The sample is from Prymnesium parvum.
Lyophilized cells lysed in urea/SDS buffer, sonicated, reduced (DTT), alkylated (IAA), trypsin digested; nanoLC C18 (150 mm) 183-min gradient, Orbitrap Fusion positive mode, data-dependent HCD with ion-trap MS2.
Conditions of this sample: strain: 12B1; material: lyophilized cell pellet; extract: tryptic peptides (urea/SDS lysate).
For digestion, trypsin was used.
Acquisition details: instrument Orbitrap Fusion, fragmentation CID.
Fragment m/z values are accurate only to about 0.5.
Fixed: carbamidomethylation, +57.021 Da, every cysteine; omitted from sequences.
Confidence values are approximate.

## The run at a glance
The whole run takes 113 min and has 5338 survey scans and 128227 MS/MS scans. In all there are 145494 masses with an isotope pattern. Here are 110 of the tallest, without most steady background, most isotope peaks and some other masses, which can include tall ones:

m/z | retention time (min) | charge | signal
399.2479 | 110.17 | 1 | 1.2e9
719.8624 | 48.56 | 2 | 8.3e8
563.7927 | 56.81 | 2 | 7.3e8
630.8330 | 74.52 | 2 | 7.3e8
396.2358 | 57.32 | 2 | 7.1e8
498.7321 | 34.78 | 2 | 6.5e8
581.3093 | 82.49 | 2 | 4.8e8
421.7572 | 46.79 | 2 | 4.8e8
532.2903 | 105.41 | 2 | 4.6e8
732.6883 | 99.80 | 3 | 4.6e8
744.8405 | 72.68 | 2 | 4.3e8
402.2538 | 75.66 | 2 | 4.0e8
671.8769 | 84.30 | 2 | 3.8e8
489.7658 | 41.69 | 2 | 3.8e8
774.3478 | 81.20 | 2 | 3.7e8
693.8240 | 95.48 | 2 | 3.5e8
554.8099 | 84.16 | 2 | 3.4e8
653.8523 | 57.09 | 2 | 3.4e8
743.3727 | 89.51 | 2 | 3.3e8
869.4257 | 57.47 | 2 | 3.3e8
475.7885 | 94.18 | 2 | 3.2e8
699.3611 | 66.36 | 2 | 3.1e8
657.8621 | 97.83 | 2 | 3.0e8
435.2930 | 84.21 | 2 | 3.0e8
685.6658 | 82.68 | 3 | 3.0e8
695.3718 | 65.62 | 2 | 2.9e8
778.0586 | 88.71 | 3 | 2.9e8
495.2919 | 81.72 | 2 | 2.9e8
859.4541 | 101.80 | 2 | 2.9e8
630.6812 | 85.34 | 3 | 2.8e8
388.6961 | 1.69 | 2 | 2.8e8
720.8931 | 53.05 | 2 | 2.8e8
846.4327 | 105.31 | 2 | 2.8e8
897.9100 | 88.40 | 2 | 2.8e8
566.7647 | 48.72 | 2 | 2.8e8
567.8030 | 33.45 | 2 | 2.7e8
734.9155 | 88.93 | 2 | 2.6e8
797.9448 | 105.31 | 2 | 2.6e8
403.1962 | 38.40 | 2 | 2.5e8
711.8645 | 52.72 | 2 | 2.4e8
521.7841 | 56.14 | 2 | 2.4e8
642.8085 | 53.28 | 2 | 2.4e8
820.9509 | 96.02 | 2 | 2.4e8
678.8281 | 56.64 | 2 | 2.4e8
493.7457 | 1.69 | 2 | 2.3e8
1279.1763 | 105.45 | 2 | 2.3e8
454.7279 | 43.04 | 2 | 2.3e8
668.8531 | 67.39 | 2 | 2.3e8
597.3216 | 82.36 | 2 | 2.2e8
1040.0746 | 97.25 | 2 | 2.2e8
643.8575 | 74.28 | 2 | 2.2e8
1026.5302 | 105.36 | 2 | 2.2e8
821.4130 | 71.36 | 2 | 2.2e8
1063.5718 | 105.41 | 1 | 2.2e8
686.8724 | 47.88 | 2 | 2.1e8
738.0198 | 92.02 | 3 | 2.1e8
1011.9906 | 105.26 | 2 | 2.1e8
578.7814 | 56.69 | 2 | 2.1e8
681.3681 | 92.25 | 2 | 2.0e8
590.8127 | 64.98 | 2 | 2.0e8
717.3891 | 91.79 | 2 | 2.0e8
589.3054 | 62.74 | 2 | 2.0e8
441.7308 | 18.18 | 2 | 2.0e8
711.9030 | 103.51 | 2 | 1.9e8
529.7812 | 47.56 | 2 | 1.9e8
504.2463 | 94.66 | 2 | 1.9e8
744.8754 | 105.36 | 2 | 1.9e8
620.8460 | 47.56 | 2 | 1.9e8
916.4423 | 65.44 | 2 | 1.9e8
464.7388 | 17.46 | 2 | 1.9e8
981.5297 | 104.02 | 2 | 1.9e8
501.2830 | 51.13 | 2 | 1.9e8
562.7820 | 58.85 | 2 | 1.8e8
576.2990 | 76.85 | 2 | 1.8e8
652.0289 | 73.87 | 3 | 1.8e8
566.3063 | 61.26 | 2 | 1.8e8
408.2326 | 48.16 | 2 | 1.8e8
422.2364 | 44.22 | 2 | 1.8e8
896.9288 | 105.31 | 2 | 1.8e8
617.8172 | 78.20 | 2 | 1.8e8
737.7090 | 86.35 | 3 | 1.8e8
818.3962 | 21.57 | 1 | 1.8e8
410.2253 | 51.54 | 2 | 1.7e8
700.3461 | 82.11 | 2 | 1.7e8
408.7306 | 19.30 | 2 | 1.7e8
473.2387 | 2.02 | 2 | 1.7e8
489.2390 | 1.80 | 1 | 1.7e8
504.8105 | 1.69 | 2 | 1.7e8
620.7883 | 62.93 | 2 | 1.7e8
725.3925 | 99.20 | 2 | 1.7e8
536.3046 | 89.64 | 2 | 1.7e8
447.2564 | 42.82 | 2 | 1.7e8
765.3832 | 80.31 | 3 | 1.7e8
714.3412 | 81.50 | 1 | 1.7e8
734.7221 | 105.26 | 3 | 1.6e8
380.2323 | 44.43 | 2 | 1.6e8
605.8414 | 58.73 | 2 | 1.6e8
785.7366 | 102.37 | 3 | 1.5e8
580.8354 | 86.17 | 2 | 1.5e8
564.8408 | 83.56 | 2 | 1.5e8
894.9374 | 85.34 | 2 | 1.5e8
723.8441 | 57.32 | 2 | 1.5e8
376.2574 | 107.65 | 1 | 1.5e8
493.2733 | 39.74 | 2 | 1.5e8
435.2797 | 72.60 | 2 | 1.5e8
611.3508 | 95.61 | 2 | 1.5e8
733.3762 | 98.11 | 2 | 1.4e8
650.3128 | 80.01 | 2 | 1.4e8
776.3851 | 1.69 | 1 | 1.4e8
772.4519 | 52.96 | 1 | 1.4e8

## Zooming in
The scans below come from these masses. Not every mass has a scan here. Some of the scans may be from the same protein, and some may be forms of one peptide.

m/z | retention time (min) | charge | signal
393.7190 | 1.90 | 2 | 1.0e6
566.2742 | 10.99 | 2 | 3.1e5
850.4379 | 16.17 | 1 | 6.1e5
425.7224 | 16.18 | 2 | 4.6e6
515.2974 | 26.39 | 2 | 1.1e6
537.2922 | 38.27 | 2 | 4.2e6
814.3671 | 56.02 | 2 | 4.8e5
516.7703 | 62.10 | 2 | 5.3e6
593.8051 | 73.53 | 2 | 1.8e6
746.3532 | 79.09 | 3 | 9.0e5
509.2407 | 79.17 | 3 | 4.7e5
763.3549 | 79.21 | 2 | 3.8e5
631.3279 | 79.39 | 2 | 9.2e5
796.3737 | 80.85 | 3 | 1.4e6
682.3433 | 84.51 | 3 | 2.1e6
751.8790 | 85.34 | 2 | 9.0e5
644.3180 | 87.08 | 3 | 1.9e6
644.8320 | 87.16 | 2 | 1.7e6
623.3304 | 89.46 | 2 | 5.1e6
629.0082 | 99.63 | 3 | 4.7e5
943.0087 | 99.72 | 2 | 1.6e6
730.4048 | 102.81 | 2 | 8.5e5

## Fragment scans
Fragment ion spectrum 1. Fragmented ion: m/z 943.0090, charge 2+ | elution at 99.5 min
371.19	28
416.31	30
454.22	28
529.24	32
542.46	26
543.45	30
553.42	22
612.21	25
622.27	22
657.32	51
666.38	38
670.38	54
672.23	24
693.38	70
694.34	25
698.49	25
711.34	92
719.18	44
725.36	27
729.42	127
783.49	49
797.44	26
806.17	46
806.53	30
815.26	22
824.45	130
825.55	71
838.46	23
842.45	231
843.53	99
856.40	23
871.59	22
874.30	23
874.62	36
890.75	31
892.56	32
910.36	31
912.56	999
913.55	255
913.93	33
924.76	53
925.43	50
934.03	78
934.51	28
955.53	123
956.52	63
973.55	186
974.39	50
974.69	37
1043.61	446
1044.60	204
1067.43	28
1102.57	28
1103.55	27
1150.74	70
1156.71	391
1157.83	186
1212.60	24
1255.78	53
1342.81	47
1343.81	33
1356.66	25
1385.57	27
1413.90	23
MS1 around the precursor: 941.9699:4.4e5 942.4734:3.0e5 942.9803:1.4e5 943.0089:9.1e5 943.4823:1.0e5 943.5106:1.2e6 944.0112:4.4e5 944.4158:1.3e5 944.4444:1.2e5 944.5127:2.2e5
Putative peptide: VADVSASVLMPNTALQLR [confident]
Identified fragments: y3 416.31, b5-H2O 454.22, y4 529.24, b6 543.45, b8-H2O 711.34, b8 729.42, y7-H2O 797.44, b9-H2O 824.45, b9-H2O 13C 825.55, b9 842.45, b9 13C 843.53, y8 912.56, y8 13C 913.55, precursor-H2O²⁺ 934.03, b10-H2O 955.53, b10-H2O 13C 956.52, b10 973.55, b10 13C 974.39, y9 1043.61, y9 13C 1044.60, y10 1156.71, y10 13C 1157.83, y11 1255.78, y12 1342.81, y12 13C 1343.81, b14 1356.66, y13 1413.90

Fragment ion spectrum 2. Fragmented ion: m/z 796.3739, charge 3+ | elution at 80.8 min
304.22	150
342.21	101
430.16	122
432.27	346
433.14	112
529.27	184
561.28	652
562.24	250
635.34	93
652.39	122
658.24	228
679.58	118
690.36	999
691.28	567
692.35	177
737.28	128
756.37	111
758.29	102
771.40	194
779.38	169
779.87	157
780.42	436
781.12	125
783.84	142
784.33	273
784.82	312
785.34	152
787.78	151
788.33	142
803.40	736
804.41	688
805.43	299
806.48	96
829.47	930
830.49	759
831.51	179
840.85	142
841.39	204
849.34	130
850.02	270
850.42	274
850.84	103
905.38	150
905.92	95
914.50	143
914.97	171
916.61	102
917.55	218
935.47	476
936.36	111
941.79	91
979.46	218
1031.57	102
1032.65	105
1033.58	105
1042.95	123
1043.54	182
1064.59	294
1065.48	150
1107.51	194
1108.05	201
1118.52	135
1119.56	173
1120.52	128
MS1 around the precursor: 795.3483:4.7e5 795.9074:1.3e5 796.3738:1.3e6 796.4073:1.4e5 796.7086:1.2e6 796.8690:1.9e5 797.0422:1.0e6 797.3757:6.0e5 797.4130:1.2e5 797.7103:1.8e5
Putative peptide: KAEQEATAPEDVSDIIEEQER [confident]
Identified fragments: y2 304.22, y3 432.27, y3 13C 433.14, y4 561.28, y4 13C 562.24, b12²⁺ 635.34, y5 690.36, y5 13C 691.28, y13²⁺ 779.87, y6 803.40, b8 829.47, y7 916.61, y8 1031.57, y9 1118.52

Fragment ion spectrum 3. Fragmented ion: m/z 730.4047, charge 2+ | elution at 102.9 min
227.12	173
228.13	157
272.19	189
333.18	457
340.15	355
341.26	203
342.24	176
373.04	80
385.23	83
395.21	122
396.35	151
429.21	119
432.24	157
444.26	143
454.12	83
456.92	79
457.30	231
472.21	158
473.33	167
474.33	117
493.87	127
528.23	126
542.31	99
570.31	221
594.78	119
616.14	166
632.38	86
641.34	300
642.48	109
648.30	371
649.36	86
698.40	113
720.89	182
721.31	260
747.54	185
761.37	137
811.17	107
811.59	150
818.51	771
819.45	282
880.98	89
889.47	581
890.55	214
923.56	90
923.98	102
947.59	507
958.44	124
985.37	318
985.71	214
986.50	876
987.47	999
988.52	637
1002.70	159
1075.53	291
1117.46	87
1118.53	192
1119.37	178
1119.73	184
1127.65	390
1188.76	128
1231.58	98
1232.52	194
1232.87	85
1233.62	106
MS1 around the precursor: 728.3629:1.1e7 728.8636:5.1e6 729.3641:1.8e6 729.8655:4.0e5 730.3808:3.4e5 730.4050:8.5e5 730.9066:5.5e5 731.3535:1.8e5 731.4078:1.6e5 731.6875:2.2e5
Putative peptide: TAVLQSLDSLVSAR [confident]
Identified fragments: b3 272.19, y3 333.18, b4 385.23, y4 432.24, y6 632.38, precursor-H2O²⁺ 721.31, y7 747.54, y9 947.59, y10 1075.53, b11 1127.65, y11 1188.76

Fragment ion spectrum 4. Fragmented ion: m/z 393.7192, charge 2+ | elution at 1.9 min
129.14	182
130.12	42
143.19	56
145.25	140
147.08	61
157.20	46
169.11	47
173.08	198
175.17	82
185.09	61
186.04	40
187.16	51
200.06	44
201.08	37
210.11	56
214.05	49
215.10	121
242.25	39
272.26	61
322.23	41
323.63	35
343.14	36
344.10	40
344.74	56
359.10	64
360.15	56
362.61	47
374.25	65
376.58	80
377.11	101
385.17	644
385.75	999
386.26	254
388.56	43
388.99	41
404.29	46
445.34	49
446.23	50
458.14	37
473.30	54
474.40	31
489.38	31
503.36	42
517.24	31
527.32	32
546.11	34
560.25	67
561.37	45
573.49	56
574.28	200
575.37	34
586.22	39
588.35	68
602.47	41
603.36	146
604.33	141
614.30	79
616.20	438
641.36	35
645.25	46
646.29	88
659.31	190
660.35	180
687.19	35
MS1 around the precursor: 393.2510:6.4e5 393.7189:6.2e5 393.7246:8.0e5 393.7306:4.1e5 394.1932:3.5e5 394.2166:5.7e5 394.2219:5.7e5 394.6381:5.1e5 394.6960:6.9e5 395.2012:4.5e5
Putative peptide: none found

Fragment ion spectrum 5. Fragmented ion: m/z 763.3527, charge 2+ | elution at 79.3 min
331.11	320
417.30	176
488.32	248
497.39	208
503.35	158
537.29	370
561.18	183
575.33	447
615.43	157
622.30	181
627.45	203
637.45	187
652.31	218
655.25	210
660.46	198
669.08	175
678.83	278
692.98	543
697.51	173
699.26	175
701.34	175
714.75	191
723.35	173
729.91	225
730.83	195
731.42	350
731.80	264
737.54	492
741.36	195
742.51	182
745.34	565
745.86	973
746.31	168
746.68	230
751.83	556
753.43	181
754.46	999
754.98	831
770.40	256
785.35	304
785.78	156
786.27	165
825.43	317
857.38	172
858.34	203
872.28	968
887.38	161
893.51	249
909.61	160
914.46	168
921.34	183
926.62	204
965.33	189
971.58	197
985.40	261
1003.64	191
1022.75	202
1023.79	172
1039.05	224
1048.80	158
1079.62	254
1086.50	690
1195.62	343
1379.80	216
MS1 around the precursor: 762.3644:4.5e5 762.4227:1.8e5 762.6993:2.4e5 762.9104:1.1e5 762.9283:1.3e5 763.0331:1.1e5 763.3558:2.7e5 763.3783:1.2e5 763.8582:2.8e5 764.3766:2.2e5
Putative peptide: VAEM[Oxidation]GTCWSELVK [fairly confident]
Identified fragments: y4 488.32, y5 575.33, precursor-H2O²⁺ 754.46, y7 921.34, y8 1022.75, y9 1079.62, b12 1379.80

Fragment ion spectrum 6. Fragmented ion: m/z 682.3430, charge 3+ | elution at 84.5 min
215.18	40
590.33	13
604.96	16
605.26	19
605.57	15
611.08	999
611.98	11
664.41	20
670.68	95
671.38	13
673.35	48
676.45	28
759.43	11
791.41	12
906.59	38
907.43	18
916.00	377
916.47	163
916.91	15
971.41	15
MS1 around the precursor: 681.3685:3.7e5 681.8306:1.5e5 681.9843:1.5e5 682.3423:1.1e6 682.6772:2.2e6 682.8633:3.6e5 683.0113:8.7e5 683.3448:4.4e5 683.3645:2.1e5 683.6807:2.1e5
Putative peptide: LTPSEYVHVLDSNSNITR [fairly confident]
Identified fragments: b2 215.18, y16³⁺ 611.08, b6-H2O 673.35, precursor-H2O³⁺ 676.45, y8 906.59, y8 13C 907.43, y16²⁺ 916.00

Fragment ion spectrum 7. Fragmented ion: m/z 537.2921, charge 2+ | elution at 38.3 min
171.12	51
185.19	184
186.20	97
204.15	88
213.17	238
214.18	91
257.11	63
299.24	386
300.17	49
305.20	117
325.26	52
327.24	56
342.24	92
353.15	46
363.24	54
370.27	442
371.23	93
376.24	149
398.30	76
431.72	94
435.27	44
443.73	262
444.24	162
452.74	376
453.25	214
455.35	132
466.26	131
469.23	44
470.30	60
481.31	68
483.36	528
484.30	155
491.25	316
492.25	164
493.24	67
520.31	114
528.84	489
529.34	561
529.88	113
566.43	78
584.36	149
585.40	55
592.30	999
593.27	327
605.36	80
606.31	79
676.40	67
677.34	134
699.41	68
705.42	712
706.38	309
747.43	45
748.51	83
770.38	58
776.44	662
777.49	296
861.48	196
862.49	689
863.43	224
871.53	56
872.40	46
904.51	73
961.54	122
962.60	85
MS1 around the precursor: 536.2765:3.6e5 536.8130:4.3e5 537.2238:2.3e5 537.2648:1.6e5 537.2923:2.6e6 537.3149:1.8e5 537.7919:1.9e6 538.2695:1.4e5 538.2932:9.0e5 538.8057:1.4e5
Putative peptide: LVNAALESEK [confident]
Identified fragments: a2 185.19, b2 213.17, a3 299.24, b3 327.24, y3 363.24, a4 370.27, b4 398.30, b5 469.23, y5 605.36, y6 676.40, y7 747.43, a8 770.38, y8 861.48

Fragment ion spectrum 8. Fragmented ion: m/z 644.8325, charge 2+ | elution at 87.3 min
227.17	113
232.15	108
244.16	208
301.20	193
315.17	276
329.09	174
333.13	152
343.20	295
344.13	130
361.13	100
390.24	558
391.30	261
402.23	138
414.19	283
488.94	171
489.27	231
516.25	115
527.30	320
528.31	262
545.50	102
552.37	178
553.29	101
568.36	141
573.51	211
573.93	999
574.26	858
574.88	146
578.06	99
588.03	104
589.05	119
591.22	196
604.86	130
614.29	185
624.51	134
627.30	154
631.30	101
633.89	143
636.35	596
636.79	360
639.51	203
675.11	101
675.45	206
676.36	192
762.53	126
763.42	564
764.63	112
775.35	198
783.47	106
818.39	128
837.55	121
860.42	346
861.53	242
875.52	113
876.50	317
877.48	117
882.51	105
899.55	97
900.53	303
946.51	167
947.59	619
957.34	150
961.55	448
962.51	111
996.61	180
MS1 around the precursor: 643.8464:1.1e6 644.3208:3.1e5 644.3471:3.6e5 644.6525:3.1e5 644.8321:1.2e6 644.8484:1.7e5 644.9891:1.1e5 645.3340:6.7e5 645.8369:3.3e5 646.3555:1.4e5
Putative peptide: DAGVALSWVGTGR [confident]
Identified fragments: y2 232.15, b3 244.16, a4 or y3-H2O 315.17, y3 333.13, b4 343.20, y4 390.24, b5 414.19, y5 489.27, b6 527.30, b7 614.29, y6 675.45, y7 762.53, y8 875.52, b9 899.55, y9 946.51

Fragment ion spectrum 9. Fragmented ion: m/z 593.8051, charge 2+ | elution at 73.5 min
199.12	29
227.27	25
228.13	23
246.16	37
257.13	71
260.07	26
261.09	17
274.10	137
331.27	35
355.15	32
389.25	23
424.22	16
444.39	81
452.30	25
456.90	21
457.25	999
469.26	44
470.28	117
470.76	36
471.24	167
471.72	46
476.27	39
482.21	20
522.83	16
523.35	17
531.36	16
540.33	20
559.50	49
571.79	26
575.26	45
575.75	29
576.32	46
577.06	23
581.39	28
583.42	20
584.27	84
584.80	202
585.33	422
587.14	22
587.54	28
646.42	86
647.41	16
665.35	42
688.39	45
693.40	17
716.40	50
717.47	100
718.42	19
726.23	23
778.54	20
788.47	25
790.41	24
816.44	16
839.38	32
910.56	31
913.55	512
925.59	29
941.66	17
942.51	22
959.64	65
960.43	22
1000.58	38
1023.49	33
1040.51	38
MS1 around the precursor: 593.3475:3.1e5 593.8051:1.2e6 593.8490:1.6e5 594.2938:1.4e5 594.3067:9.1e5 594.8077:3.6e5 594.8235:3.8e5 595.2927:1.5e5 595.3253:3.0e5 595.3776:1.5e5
Putative peptide: WSPQEDIAIK [confident]
Identified fragments: a2 246.16, b2 274.10, y3 331.27, y4 444.39, y8²⁺ 457.25, a4 471.24, b4-NH3 482.21, y5 559.50, precursor-H2O²⁺ 584.80, y6 688.39, b6-NH3 726.23, b7-NH3 839.38, y8 913.55, y9 1000.58, b9-NH3 1023.49, b9 1040.51

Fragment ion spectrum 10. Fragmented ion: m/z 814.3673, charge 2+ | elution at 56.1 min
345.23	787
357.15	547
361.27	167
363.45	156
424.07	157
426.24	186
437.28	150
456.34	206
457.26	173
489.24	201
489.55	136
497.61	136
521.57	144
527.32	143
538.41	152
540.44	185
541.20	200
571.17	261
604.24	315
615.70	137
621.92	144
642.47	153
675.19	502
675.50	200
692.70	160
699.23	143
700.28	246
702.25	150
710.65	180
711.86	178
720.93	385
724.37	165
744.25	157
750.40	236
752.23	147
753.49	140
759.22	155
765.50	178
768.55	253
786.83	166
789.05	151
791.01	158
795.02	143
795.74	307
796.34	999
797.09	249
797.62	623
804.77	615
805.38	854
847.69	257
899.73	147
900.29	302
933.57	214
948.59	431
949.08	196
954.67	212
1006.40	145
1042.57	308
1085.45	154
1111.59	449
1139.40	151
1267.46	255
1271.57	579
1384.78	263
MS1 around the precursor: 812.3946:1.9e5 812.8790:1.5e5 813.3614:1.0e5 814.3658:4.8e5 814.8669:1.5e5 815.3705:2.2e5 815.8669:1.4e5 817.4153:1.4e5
Putative peptide: NEICYTTAADGASVR [confident]
Identified fragments: b3 357.15, y3 361.27, y5 489.24, y6 604.24, y7 675.19, precursor-H2O²⁺ 805.38, y10 948.59, b9-H2O 1006.40, y11 1111.59, b10 1139.40, b12 1267.46, y12 1271.57, y13 1384.78

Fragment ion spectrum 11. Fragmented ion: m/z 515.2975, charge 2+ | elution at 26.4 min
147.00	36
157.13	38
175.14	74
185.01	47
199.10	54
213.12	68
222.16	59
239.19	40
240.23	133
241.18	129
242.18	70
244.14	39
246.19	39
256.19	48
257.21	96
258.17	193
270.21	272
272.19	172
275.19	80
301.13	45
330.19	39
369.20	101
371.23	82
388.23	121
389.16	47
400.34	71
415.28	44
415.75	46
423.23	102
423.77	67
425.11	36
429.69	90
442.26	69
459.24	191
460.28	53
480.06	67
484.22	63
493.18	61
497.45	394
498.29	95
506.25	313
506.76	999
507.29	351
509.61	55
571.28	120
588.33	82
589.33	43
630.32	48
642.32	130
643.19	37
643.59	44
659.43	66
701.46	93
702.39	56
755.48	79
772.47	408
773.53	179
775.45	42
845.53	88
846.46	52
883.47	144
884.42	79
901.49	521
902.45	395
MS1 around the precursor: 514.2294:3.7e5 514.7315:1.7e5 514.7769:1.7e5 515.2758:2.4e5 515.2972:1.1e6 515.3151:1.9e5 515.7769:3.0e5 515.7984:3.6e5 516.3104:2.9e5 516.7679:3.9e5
Putative peptide: KEALEALQK [confident]
Identified fragments: y1 147.00, b2-H2O 240.23, y2-H2O 257.21, b2 258.17, y2 275.19, a3 301.13, y3-NH3 371.23, y3 388.23, y4 459.24, y4 13C 460.28, precursor-H2O²⁺ 506.76, b5 571.28, y5 588.33, y5 13C 589.33, b6 642.32, b6 13C 643.19, y6 701.46, y7 772.47, y7 13C 773.53, b8 883.47, y8 901.49

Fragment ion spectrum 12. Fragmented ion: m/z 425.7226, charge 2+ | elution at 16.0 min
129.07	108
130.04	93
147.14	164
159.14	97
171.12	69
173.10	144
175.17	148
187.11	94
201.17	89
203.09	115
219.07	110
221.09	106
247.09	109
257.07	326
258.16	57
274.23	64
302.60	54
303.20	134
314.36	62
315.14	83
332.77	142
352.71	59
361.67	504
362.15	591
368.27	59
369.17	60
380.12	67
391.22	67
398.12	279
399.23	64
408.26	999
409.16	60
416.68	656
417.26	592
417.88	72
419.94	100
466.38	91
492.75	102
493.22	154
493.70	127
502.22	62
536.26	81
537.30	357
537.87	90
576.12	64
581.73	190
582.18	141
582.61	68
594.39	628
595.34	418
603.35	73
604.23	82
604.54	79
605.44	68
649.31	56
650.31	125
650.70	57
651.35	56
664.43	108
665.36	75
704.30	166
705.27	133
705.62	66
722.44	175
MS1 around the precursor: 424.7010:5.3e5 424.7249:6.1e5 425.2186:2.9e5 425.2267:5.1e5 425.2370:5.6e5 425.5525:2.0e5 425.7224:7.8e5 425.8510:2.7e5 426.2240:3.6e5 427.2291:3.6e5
Putative peptide: GAQGAYGVK [confident]
Identified fragments: b2 129.07, y1 147.14, b3 257.07, y3 303.20, y7²⁺ 362.15, b5-NH3 368.27, precursor-H2O²⁺ 416.68, y4 466.38, y5 537.30, y6 594.39, b8 704.30, y7 722.44

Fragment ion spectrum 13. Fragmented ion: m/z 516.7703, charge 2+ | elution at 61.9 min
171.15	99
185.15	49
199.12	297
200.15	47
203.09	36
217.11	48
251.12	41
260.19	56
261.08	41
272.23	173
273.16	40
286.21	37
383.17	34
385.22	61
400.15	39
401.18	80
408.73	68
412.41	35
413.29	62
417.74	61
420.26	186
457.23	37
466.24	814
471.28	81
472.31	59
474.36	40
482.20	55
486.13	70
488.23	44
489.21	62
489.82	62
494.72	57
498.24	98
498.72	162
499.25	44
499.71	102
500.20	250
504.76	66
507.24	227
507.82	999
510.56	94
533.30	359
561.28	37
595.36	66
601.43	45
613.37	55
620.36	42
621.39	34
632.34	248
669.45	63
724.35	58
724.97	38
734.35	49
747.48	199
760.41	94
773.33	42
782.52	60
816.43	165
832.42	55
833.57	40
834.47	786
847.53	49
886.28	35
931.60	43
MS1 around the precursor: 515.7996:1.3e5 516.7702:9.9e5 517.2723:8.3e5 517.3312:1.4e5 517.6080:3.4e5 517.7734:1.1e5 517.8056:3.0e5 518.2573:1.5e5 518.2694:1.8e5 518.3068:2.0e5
Putative peptide: TPSDVLCLK [confident]
Identified fragments: a2 171.15, b2 199.12, y2 260.19, b3 286.21, b4-H2O 383.17, b4 401.18, y7²⁺ 417.74, y3 420.26, y8²⁺ 466.24, b5-H2O 482.20, b5 500.20, precursor-H2O²⁺ 507.82, y4 533.30, b6-H2O 595.36, b6 613.37, y5 632.34, y6 747.48, b7 773.33, y7-H2O 816.43, y7 834.47, y8 931.60

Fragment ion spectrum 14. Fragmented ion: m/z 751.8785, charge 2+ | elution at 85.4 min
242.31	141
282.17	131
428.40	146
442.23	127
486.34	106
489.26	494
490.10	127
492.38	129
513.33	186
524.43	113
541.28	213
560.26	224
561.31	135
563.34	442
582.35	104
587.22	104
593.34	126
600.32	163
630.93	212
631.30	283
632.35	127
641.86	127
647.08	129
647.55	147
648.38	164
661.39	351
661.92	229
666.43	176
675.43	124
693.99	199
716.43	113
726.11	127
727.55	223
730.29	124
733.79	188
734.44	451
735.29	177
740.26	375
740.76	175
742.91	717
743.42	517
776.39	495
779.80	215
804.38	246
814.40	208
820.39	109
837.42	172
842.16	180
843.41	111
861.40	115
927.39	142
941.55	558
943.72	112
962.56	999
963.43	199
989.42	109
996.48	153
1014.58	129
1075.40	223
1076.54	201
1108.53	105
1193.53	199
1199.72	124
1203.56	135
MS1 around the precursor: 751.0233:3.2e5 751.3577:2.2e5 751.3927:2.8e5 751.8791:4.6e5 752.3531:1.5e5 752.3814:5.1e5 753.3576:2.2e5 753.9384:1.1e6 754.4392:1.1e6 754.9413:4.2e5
Putative peptide: VSLQIWDTAGQER [confident]
Identified fragments: b3-H2O 282.17, b4 428.40, y4 489.26, y4 13C 490.10, a5 513.33, b5-NH3 524.43, b5 541.28, y5 560.26, y6 661.39, b6 727.55, precursor-H2O²⁺ 742.91, y7 776.39, y8 962.56, y8 13C 963.43, b9-H2O 996.48, b9 1014.58, y9 1075.40, b11 1199.72, y10 1203.56

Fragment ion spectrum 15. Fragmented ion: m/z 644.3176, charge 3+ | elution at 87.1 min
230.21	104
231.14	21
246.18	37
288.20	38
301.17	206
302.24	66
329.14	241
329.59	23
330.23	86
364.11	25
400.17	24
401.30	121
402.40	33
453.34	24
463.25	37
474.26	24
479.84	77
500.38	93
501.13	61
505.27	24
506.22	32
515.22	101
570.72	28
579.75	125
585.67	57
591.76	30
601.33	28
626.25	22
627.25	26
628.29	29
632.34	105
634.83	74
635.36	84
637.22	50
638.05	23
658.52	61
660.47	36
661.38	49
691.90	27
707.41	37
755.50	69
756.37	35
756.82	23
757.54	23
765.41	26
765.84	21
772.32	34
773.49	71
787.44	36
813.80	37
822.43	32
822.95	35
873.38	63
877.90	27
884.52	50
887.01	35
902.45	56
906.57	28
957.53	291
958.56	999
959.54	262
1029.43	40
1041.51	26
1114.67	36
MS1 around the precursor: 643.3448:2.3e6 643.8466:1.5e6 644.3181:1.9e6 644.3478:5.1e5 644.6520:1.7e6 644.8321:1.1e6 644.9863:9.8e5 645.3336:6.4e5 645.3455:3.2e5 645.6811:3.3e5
Putative peptide: ASQDFEHTLEDGTVIIR [confident]
Identified fragments: y2 288.20, y5²⁺ 301.17, y3 401.30, y3 13C 402.40, y4 500.38, b9²⁺ 515.22, b10²⁺ 579.75, y5 601.33, y6 658.52, y12²⁺ 691.90, y7-H2O 755.50, y7-H2O 13C 756.37, y13²⁺ 765.41, y7 773.49, b15²⁺ 822.43, y8-H2O 884.52, y15²⁺ 887.01, y8 902.45, b9 1029.43

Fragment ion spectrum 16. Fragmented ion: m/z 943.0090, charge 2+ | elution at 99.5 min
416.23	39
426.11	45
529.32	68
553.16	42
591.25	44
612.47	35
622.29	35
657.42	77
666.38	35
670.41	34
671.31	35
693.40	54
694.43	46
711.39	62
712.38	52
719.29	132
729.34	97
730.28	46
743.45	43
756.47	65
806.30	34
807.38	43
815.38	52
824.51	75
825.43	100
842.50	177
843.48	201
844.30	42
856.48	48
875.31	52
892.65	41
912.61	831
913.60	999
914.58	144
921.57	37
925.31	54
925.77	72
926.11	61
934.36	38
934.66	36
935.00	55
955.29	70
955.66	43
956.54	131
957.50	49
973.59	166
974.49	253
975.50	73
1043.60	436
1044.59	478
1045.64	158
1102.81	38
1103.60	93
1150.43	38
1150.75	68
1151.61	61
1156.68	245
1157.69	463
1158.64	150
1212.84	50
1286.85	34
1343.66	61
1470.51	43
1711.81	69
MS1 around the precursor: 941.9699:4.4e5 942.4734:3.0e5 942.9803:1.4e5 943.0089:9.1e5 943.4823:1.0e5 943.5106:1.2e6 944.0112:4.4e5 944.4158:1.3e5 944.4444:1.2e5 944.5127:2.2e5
Same precursor as scan 1 and at about the same time. Recurring here: that scan's b8, b9, b10, y3, y4, y8, y9 and y10.
Putative peptide: VADVSASVLMPNTALQLR [fairly confident]
Identified fragments: y3 416.23, y4 529.32, b7-H2O 612.47, b8-H2O 711.39, b8 729.34, b8 13C 730.28, y7 815.38, b9-H2O 824.51, b9-NH3 825.43, b9 842.50, y8 912.61, b10-H2O 955.66, b10-NH3 956.54, b10-NH3 13C 957.50, b10 973.59, y9 1043.60, y10 1156.68

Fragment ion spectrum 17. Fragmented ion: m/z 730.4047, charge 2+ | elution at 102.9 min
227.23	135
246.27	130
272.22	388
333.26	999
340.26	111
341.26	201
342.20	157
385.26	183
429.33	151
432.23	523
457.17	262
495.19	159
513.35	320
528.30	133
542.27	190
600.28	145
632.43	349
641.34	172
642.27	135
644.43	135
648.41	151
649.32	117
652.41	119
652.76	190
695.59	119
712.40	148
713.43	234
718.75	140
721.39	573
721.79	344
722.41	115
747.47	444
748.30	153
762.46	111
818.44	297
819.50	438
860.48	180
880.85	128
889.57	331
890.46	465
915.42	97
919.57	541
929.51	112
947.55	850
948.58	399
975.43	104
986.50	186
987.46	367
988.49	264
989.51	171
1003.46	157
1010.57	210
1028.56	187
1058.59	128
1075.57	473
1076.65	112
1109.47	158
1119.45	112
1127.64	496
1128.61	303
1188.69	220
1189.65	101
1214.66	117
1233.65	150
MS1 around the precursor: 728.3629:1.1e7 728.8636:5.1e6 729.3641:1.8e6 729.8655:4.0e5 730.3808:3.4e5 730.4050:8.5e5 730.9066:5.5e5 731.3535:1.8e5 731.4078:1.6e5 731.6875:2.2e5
Same precursor as scan 3 and at about the same time. Shared peaks include that scan's b11, y3, y4, y6, y7, y9, y10 and y11.
Putative peptide: TAVLQSLDSLVSAR [confident]
Identified fragments: y2 246.27, b3 272.22, y3 333.26, b4 385.26, y4 432.23, b5 513.35, y5-NH3 528.30, b6 600.28, y6 632.43, y12²⁺ 644.43, b7 713.43, precursor-H2O²⁺ 721.39, y7 747.47, y7 13C 748.30, y8 860.48, b9 915.42, y9-H2O 929.51, y9 947.55, y9 13C 948.58, b10-H2O 1010.57, b10 1028.56, y10-NH3 1058.59, y10 1075.57, y10 13C 1076.65, b11 1127.64, b11 13C 1128.61, y11 1188.69, y11 13C 1189.65, b12 1214.66

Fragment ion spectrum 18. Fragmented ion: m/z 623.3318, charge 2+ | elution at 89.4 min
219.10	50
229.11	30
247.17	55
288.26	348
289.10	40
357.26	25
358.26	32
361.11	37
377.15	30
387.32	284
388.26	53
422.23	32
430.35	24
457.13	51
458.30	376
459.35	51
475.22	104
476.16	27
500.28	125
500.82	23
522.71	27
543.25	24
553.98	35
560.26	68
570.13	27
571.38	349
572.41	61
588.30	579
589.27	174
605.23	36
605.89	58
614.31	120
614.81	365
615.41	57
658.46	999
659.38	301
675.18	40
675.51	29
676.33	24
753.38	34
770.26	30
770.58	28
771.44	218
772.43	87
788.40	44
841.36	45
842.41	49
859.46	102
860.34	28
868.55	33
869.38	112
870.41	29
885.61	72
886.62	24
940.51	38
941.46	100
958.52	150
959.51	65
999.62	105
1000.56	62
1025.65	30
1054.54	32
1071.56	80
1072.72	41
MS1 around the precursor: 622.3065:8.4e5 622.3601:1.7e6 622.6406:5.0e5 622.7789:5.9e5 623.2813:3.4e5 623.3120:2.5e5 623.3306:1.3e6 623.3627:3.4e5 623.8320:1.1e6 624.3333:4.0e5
Putative peptide: DMNNLSLAVIR [confident]
Identified fragments: a2 219.10, b2-H2O 229.11, b2 247.17, y2 288.26, b3 361.11, y3 387.32, y3 13C 388.26, b4-H2O 457.13, y4 458.30, y4 13C 459.35, b4 475.22, b4 13C 476.16, y9²⁺ 500.28, a5 560.26, y5 571.38, y5 13C 572.41, b5 588.30, b5 13C 589.27, precursor-H2O²⁺ 614.81, y6 658.46, y6 13C 659.38, y7 or b7-NH3 771.44, b7 788.40, b8-H2O 841.36, b8-NH3 842.41, b8 859.46, b8 13C 860.34, y8-NH3 868.55, y8 885.61, y8 13C 886.62, b9-H2O 940.51, b9-NH3 941.46, b9 958.52, b9 13C 959.51, y9 999.62, y9 13C 1000.56, b10-NH3 1054.54, b10 1071.56, b10 13C 1072.72

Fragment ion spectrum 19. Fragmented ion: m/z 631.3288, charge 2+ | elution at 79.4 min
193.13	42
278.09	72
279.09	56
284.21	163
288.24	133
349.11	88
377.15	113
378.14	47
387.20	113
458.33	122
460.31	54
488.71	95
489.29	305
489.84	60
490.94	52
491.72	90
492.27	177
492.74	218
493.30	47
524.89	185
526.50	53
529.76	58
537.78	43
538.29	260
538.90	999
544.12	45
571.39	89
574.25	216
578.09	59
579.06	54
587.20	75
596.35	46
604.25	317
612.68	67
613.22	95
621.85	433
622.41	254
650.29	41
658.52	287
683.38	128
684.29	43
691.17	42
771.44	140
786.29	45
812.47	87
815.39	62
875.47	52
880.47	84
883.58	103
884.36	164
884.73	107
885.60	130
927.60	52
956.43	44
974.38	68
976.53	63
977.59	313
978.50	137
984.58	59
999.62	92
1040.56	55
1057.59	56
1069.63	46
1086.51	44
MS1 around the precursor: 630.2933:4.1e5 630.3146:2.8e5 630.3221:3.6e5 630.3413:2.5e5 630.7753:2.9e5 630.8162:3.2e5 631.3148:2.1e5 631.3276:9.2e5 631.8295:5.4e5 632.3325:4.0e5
Relative to scan 18, the neutral mass is about 15.99 Da heavier. Recurring here: that scan's y2, y3, y4, y5, y6, y8 and y9. Shifted by that mass: that scan's b3 to 377.15, b5 to 604.25, b8 to 875.47, b9 to 974.38.
Putative peptide: DM[Oxidation]NNLSLAVIR [confident]
Identified fragments: y2 288.24, a3 349.11, b3 377.15, y3 387.20, y4 458.33, y5 571.39, b5-NH3 587.20, b5 604.25, precursor-H2O²⁺ 621.85, y6 658.52, b6 691.17, y7 771.44, b7-H2O 786.29, b8 875.47, y8 885.60, b9-H2O 956.43, b9 974.38, y9 999.62, b10-H2O 1069.63

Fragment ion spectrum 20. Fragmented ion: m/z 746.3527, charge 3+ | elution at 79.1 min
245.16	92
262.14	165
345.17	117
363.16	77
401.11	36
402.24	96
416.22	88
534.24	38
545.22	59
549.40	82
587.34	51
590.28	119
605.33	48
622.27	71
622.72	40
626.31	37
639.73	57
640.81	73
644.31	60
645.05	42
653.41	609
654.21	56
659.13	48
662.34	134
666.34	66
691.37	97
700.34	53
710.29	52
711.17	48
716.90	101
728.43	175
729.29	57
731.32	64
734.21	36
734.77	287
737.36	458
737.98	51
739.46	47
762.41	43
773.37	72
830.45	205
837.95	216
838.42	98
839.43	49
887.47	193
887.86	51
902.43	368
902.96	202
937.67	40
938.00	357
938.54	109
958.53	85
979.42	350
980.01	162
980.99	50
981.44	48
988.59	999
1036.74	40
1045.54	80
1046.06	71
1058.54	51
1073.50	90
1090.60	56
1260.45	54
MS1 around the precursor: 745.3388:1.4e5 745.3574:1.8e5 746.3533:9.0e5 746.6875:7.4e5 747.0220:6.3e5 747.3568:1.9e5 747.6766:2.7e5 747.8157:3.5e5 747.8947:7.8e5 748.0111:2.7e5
Putative peptide: FNTAEELTGIAVNDGDEGEKK [confident]
Identified fragments: b2-NH3 245.16, b2 262.14, b3-H2O 345.17, b3 363.16, b4-H2O 416.22, b5-H2O 545.22, y5 590.28, y13²⁺ 666.34, y14²⁺ 716.90, y7 762.41, y15²⁺ 773.37, y16²⁺ 837.95, y17²⁺ 902.43, y18²⁺ 938.00, y19-H2O²⁺ 979.42, y19²⁺ 988.59, y20²⁺ 1045.54, b10-H2O 1058.54, y10-NH3 1073.50, y10 1090.60

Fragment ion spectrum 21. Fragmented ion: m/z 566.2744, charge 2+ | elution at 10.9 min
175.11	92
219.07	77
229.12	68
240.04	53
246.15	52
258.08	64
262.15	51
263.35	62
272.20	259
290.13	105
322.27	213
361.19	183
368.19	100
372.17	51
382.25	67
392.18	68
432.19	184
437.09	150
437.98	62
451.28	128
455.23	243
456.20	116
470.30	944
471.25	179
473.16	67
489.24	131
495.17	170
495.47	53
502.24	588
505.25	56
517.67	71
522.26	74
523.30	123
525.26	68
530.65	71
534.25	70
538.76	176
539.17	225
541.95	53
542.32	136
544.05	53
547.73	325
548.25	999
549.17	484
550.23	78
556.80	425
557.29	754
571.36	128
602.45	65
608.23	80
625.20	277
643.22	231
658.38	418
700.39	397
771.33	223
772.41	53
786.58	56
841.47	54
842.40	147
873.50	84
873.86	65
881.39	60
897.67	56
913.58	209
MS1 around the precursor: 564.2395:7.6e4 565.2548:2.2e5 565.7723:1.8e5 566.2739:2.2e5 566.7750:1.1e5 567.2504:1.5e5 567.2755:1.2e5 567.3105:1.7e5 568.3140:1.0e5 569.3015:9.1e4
Putative peptide: AM[Oxidation]AAAGPEAQAK [fairly confident]
Identified fragments: b2 219.07, a3 262.15, b3-H2O 272.20, b3 290.13, y6²⁺ 322.27, b4 361.19, b5 432.19, b6 489.24, precursor-H2O²⁺ 557.29, y6 643.22, y7 700.39, y8 771.33, y8 13C 772.41, y9 842.40, y10 913.58

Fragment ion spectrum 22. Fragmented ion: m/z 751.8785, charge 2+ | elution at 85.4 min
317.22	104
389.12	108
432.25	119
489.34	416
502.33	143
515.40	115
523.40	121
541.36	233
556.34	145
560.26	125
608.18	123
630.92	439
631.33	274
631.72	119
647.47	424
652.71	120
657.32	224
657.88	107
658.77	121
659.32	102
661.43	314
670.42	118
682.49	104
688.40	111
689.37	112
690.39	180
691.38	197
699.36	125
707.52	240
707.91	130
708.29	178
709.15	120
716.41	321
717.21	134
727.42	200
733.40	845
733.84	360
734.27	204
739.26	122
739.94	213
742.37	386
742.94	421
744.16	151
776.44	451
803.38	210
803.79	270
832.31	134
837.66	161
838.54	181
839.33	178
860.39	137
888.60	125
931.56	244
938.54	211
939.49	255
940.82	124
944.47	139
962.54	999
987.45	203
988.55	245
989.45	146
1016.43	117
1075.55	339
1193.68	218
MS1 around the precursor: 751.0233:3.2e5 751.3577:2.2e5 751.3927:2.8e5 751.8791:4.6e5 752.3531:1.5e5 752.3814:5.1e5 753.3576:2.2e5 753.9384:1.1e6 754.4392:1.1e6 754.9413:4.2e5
The same precursor as scan 14 and at about the same time. The peaks in common include that scan's b5, b6, y4, y5, y6, y7, y8 and y9.
Putative peptide: VSLQIWDTAGQER [confident]
Identified fragments: y3 432.25, y4 489.34, b5-H2O 523.40, b5 541.36, y5 560.26, y6 661.43, b6 727.42, precursor-H2O²⁺ 742.94, y7 776.44, y8-H2O 944.47, y8 962.54, y9 1075.55

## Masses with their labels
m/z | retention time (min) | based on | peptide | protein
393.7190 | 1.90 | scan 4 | unknown | -
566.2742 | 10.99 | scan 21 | AM[Oxidation]AAAGPEAQAK | Major vault protein (A0AB34IRM6)
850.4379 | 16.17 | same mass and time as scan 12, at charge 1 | GAQGAYGVK | Glutamate-1-semialdehyde 2,1-aminomutase (A0AB34JHJ5)
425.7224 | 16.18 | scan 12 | GAQGAYGVK | Glutamate-1-semialdehyde 2,1-aminomutase (A0AB34JHJ5)
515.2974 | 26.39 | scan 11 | KEALEALQK | Glutamate-1-semialdehyde 2,1-aminomutase (A0AB34JHJ5)
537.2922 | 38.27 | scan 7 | LVNAALESEK | Uncharacterized protein (A0AB34J2I2)
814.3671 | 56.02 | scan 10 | NEICYTTAADGASVR | LNS2/PITP domain-containing protein (A0AB34J967)
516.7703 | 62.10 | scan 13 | TPSDVLCLK | Glutamate-1-semialdehyde 2,1-aminomutase (A0AB34JHJ5)
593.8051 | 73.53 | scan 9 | WSPQEDIAIK | Uncharacterized protein (A0AB34J2I2)
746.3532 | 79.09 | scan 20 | FNTAEELTGIAVNDGDEGEKK | PSP proline-rich domain-containing protein (A0AB34JI11)
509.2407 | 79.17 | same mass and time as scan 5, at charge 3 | VAEM[Oxidation]GTCWSELVK | Uncharacterized protein (A0AB34J2I2)
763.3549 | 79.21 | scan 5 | VAEM[Oxidation]GTCWSELVK | Uncharacterized protein (A0AB34J2I2)
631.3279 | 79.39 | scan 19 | DM[Oxidation]NNLSLAVIR | Glutamate-1-semialdehyde 2,1-aminomutase (A0AB34JHJ5)
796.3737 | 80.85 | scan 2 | KAEQEATAPEDVSDIIEEQER | PSP proline-rich domain-containing protein (A0AB34JI11)
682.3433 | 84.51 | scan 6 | LTPSEYVHVLDSNSNITR | Major vault protein (A0AB34IRM6)
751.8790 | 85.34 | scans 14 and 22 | VSLQIWDTAGQER | Uncharacterized protein (A0AB34IDD9)
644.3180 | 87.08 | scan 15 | ASQDFEHTLEDGTVIIR | Major vault protein (A0AB34IRM6)
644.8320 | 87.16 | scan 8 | DAGVALSWVGTGR | Glutamate-1-semialdehyde 2,1-aminomutase (A0AB34JHJ5)
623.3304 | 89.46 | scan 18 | DMNNLSLAVIR | Glutamate-1-semialdehyde 2,1-aminomutase (A0AB34JHJ5)
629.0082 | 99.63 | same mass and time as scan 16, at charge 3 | VADVSASVLMPNTALQLR | Major vault protein (A0AB34IRM6)
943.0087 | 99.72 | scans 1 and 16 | VADVSASVLMPNTALQLR | Major vault protein (A0AB34IRM6)
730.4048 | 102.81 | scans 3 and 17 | TAVLQSLDSLVSAR | LNS2/PITP domain-containing protein (A0AB34J967)

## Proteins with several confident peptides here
- Scans 1, 6, 15, 16 and 21: 4 peptides of Major vault protein (AB1Y20_012266, A0AB34IRM6). These scans cover residues 31-48, 146-162, 185-202 and 812-823 of its 864 residues.
- Scans 2 and 20: 2 peptides of PSP proline-rich domain-containing protein (AB1Y20_021973, A0AB34JI11). These scans cover residues 87-107 and 535-555 of its 576 residues.
- Scans 3, 10 and 17: 2 peptides of LNS2/PITP domain-containing protein (AB1Y20_002425, A0AB34J967). These scans cover residues 123-137 and 258-271 of its 379 residues.
- Scans 5, 7 and 9: 3 peptides of Uncharacterized protein (AB1Y20_006381, A0AB34J2I2). These scans cover residues 87-96, 143-152 and 155-167 of its 282 residues.
- Scans 8, 11, 12, 13, 18 and 19: 5 peptides of Glutamate-1-semialdehyde 2,1-aminomutase (AB1Y20_022570, A0AB34JHJ5). These scans cover residues 136-144, 315-334, 409-417 and 541-553 of its 612 residues.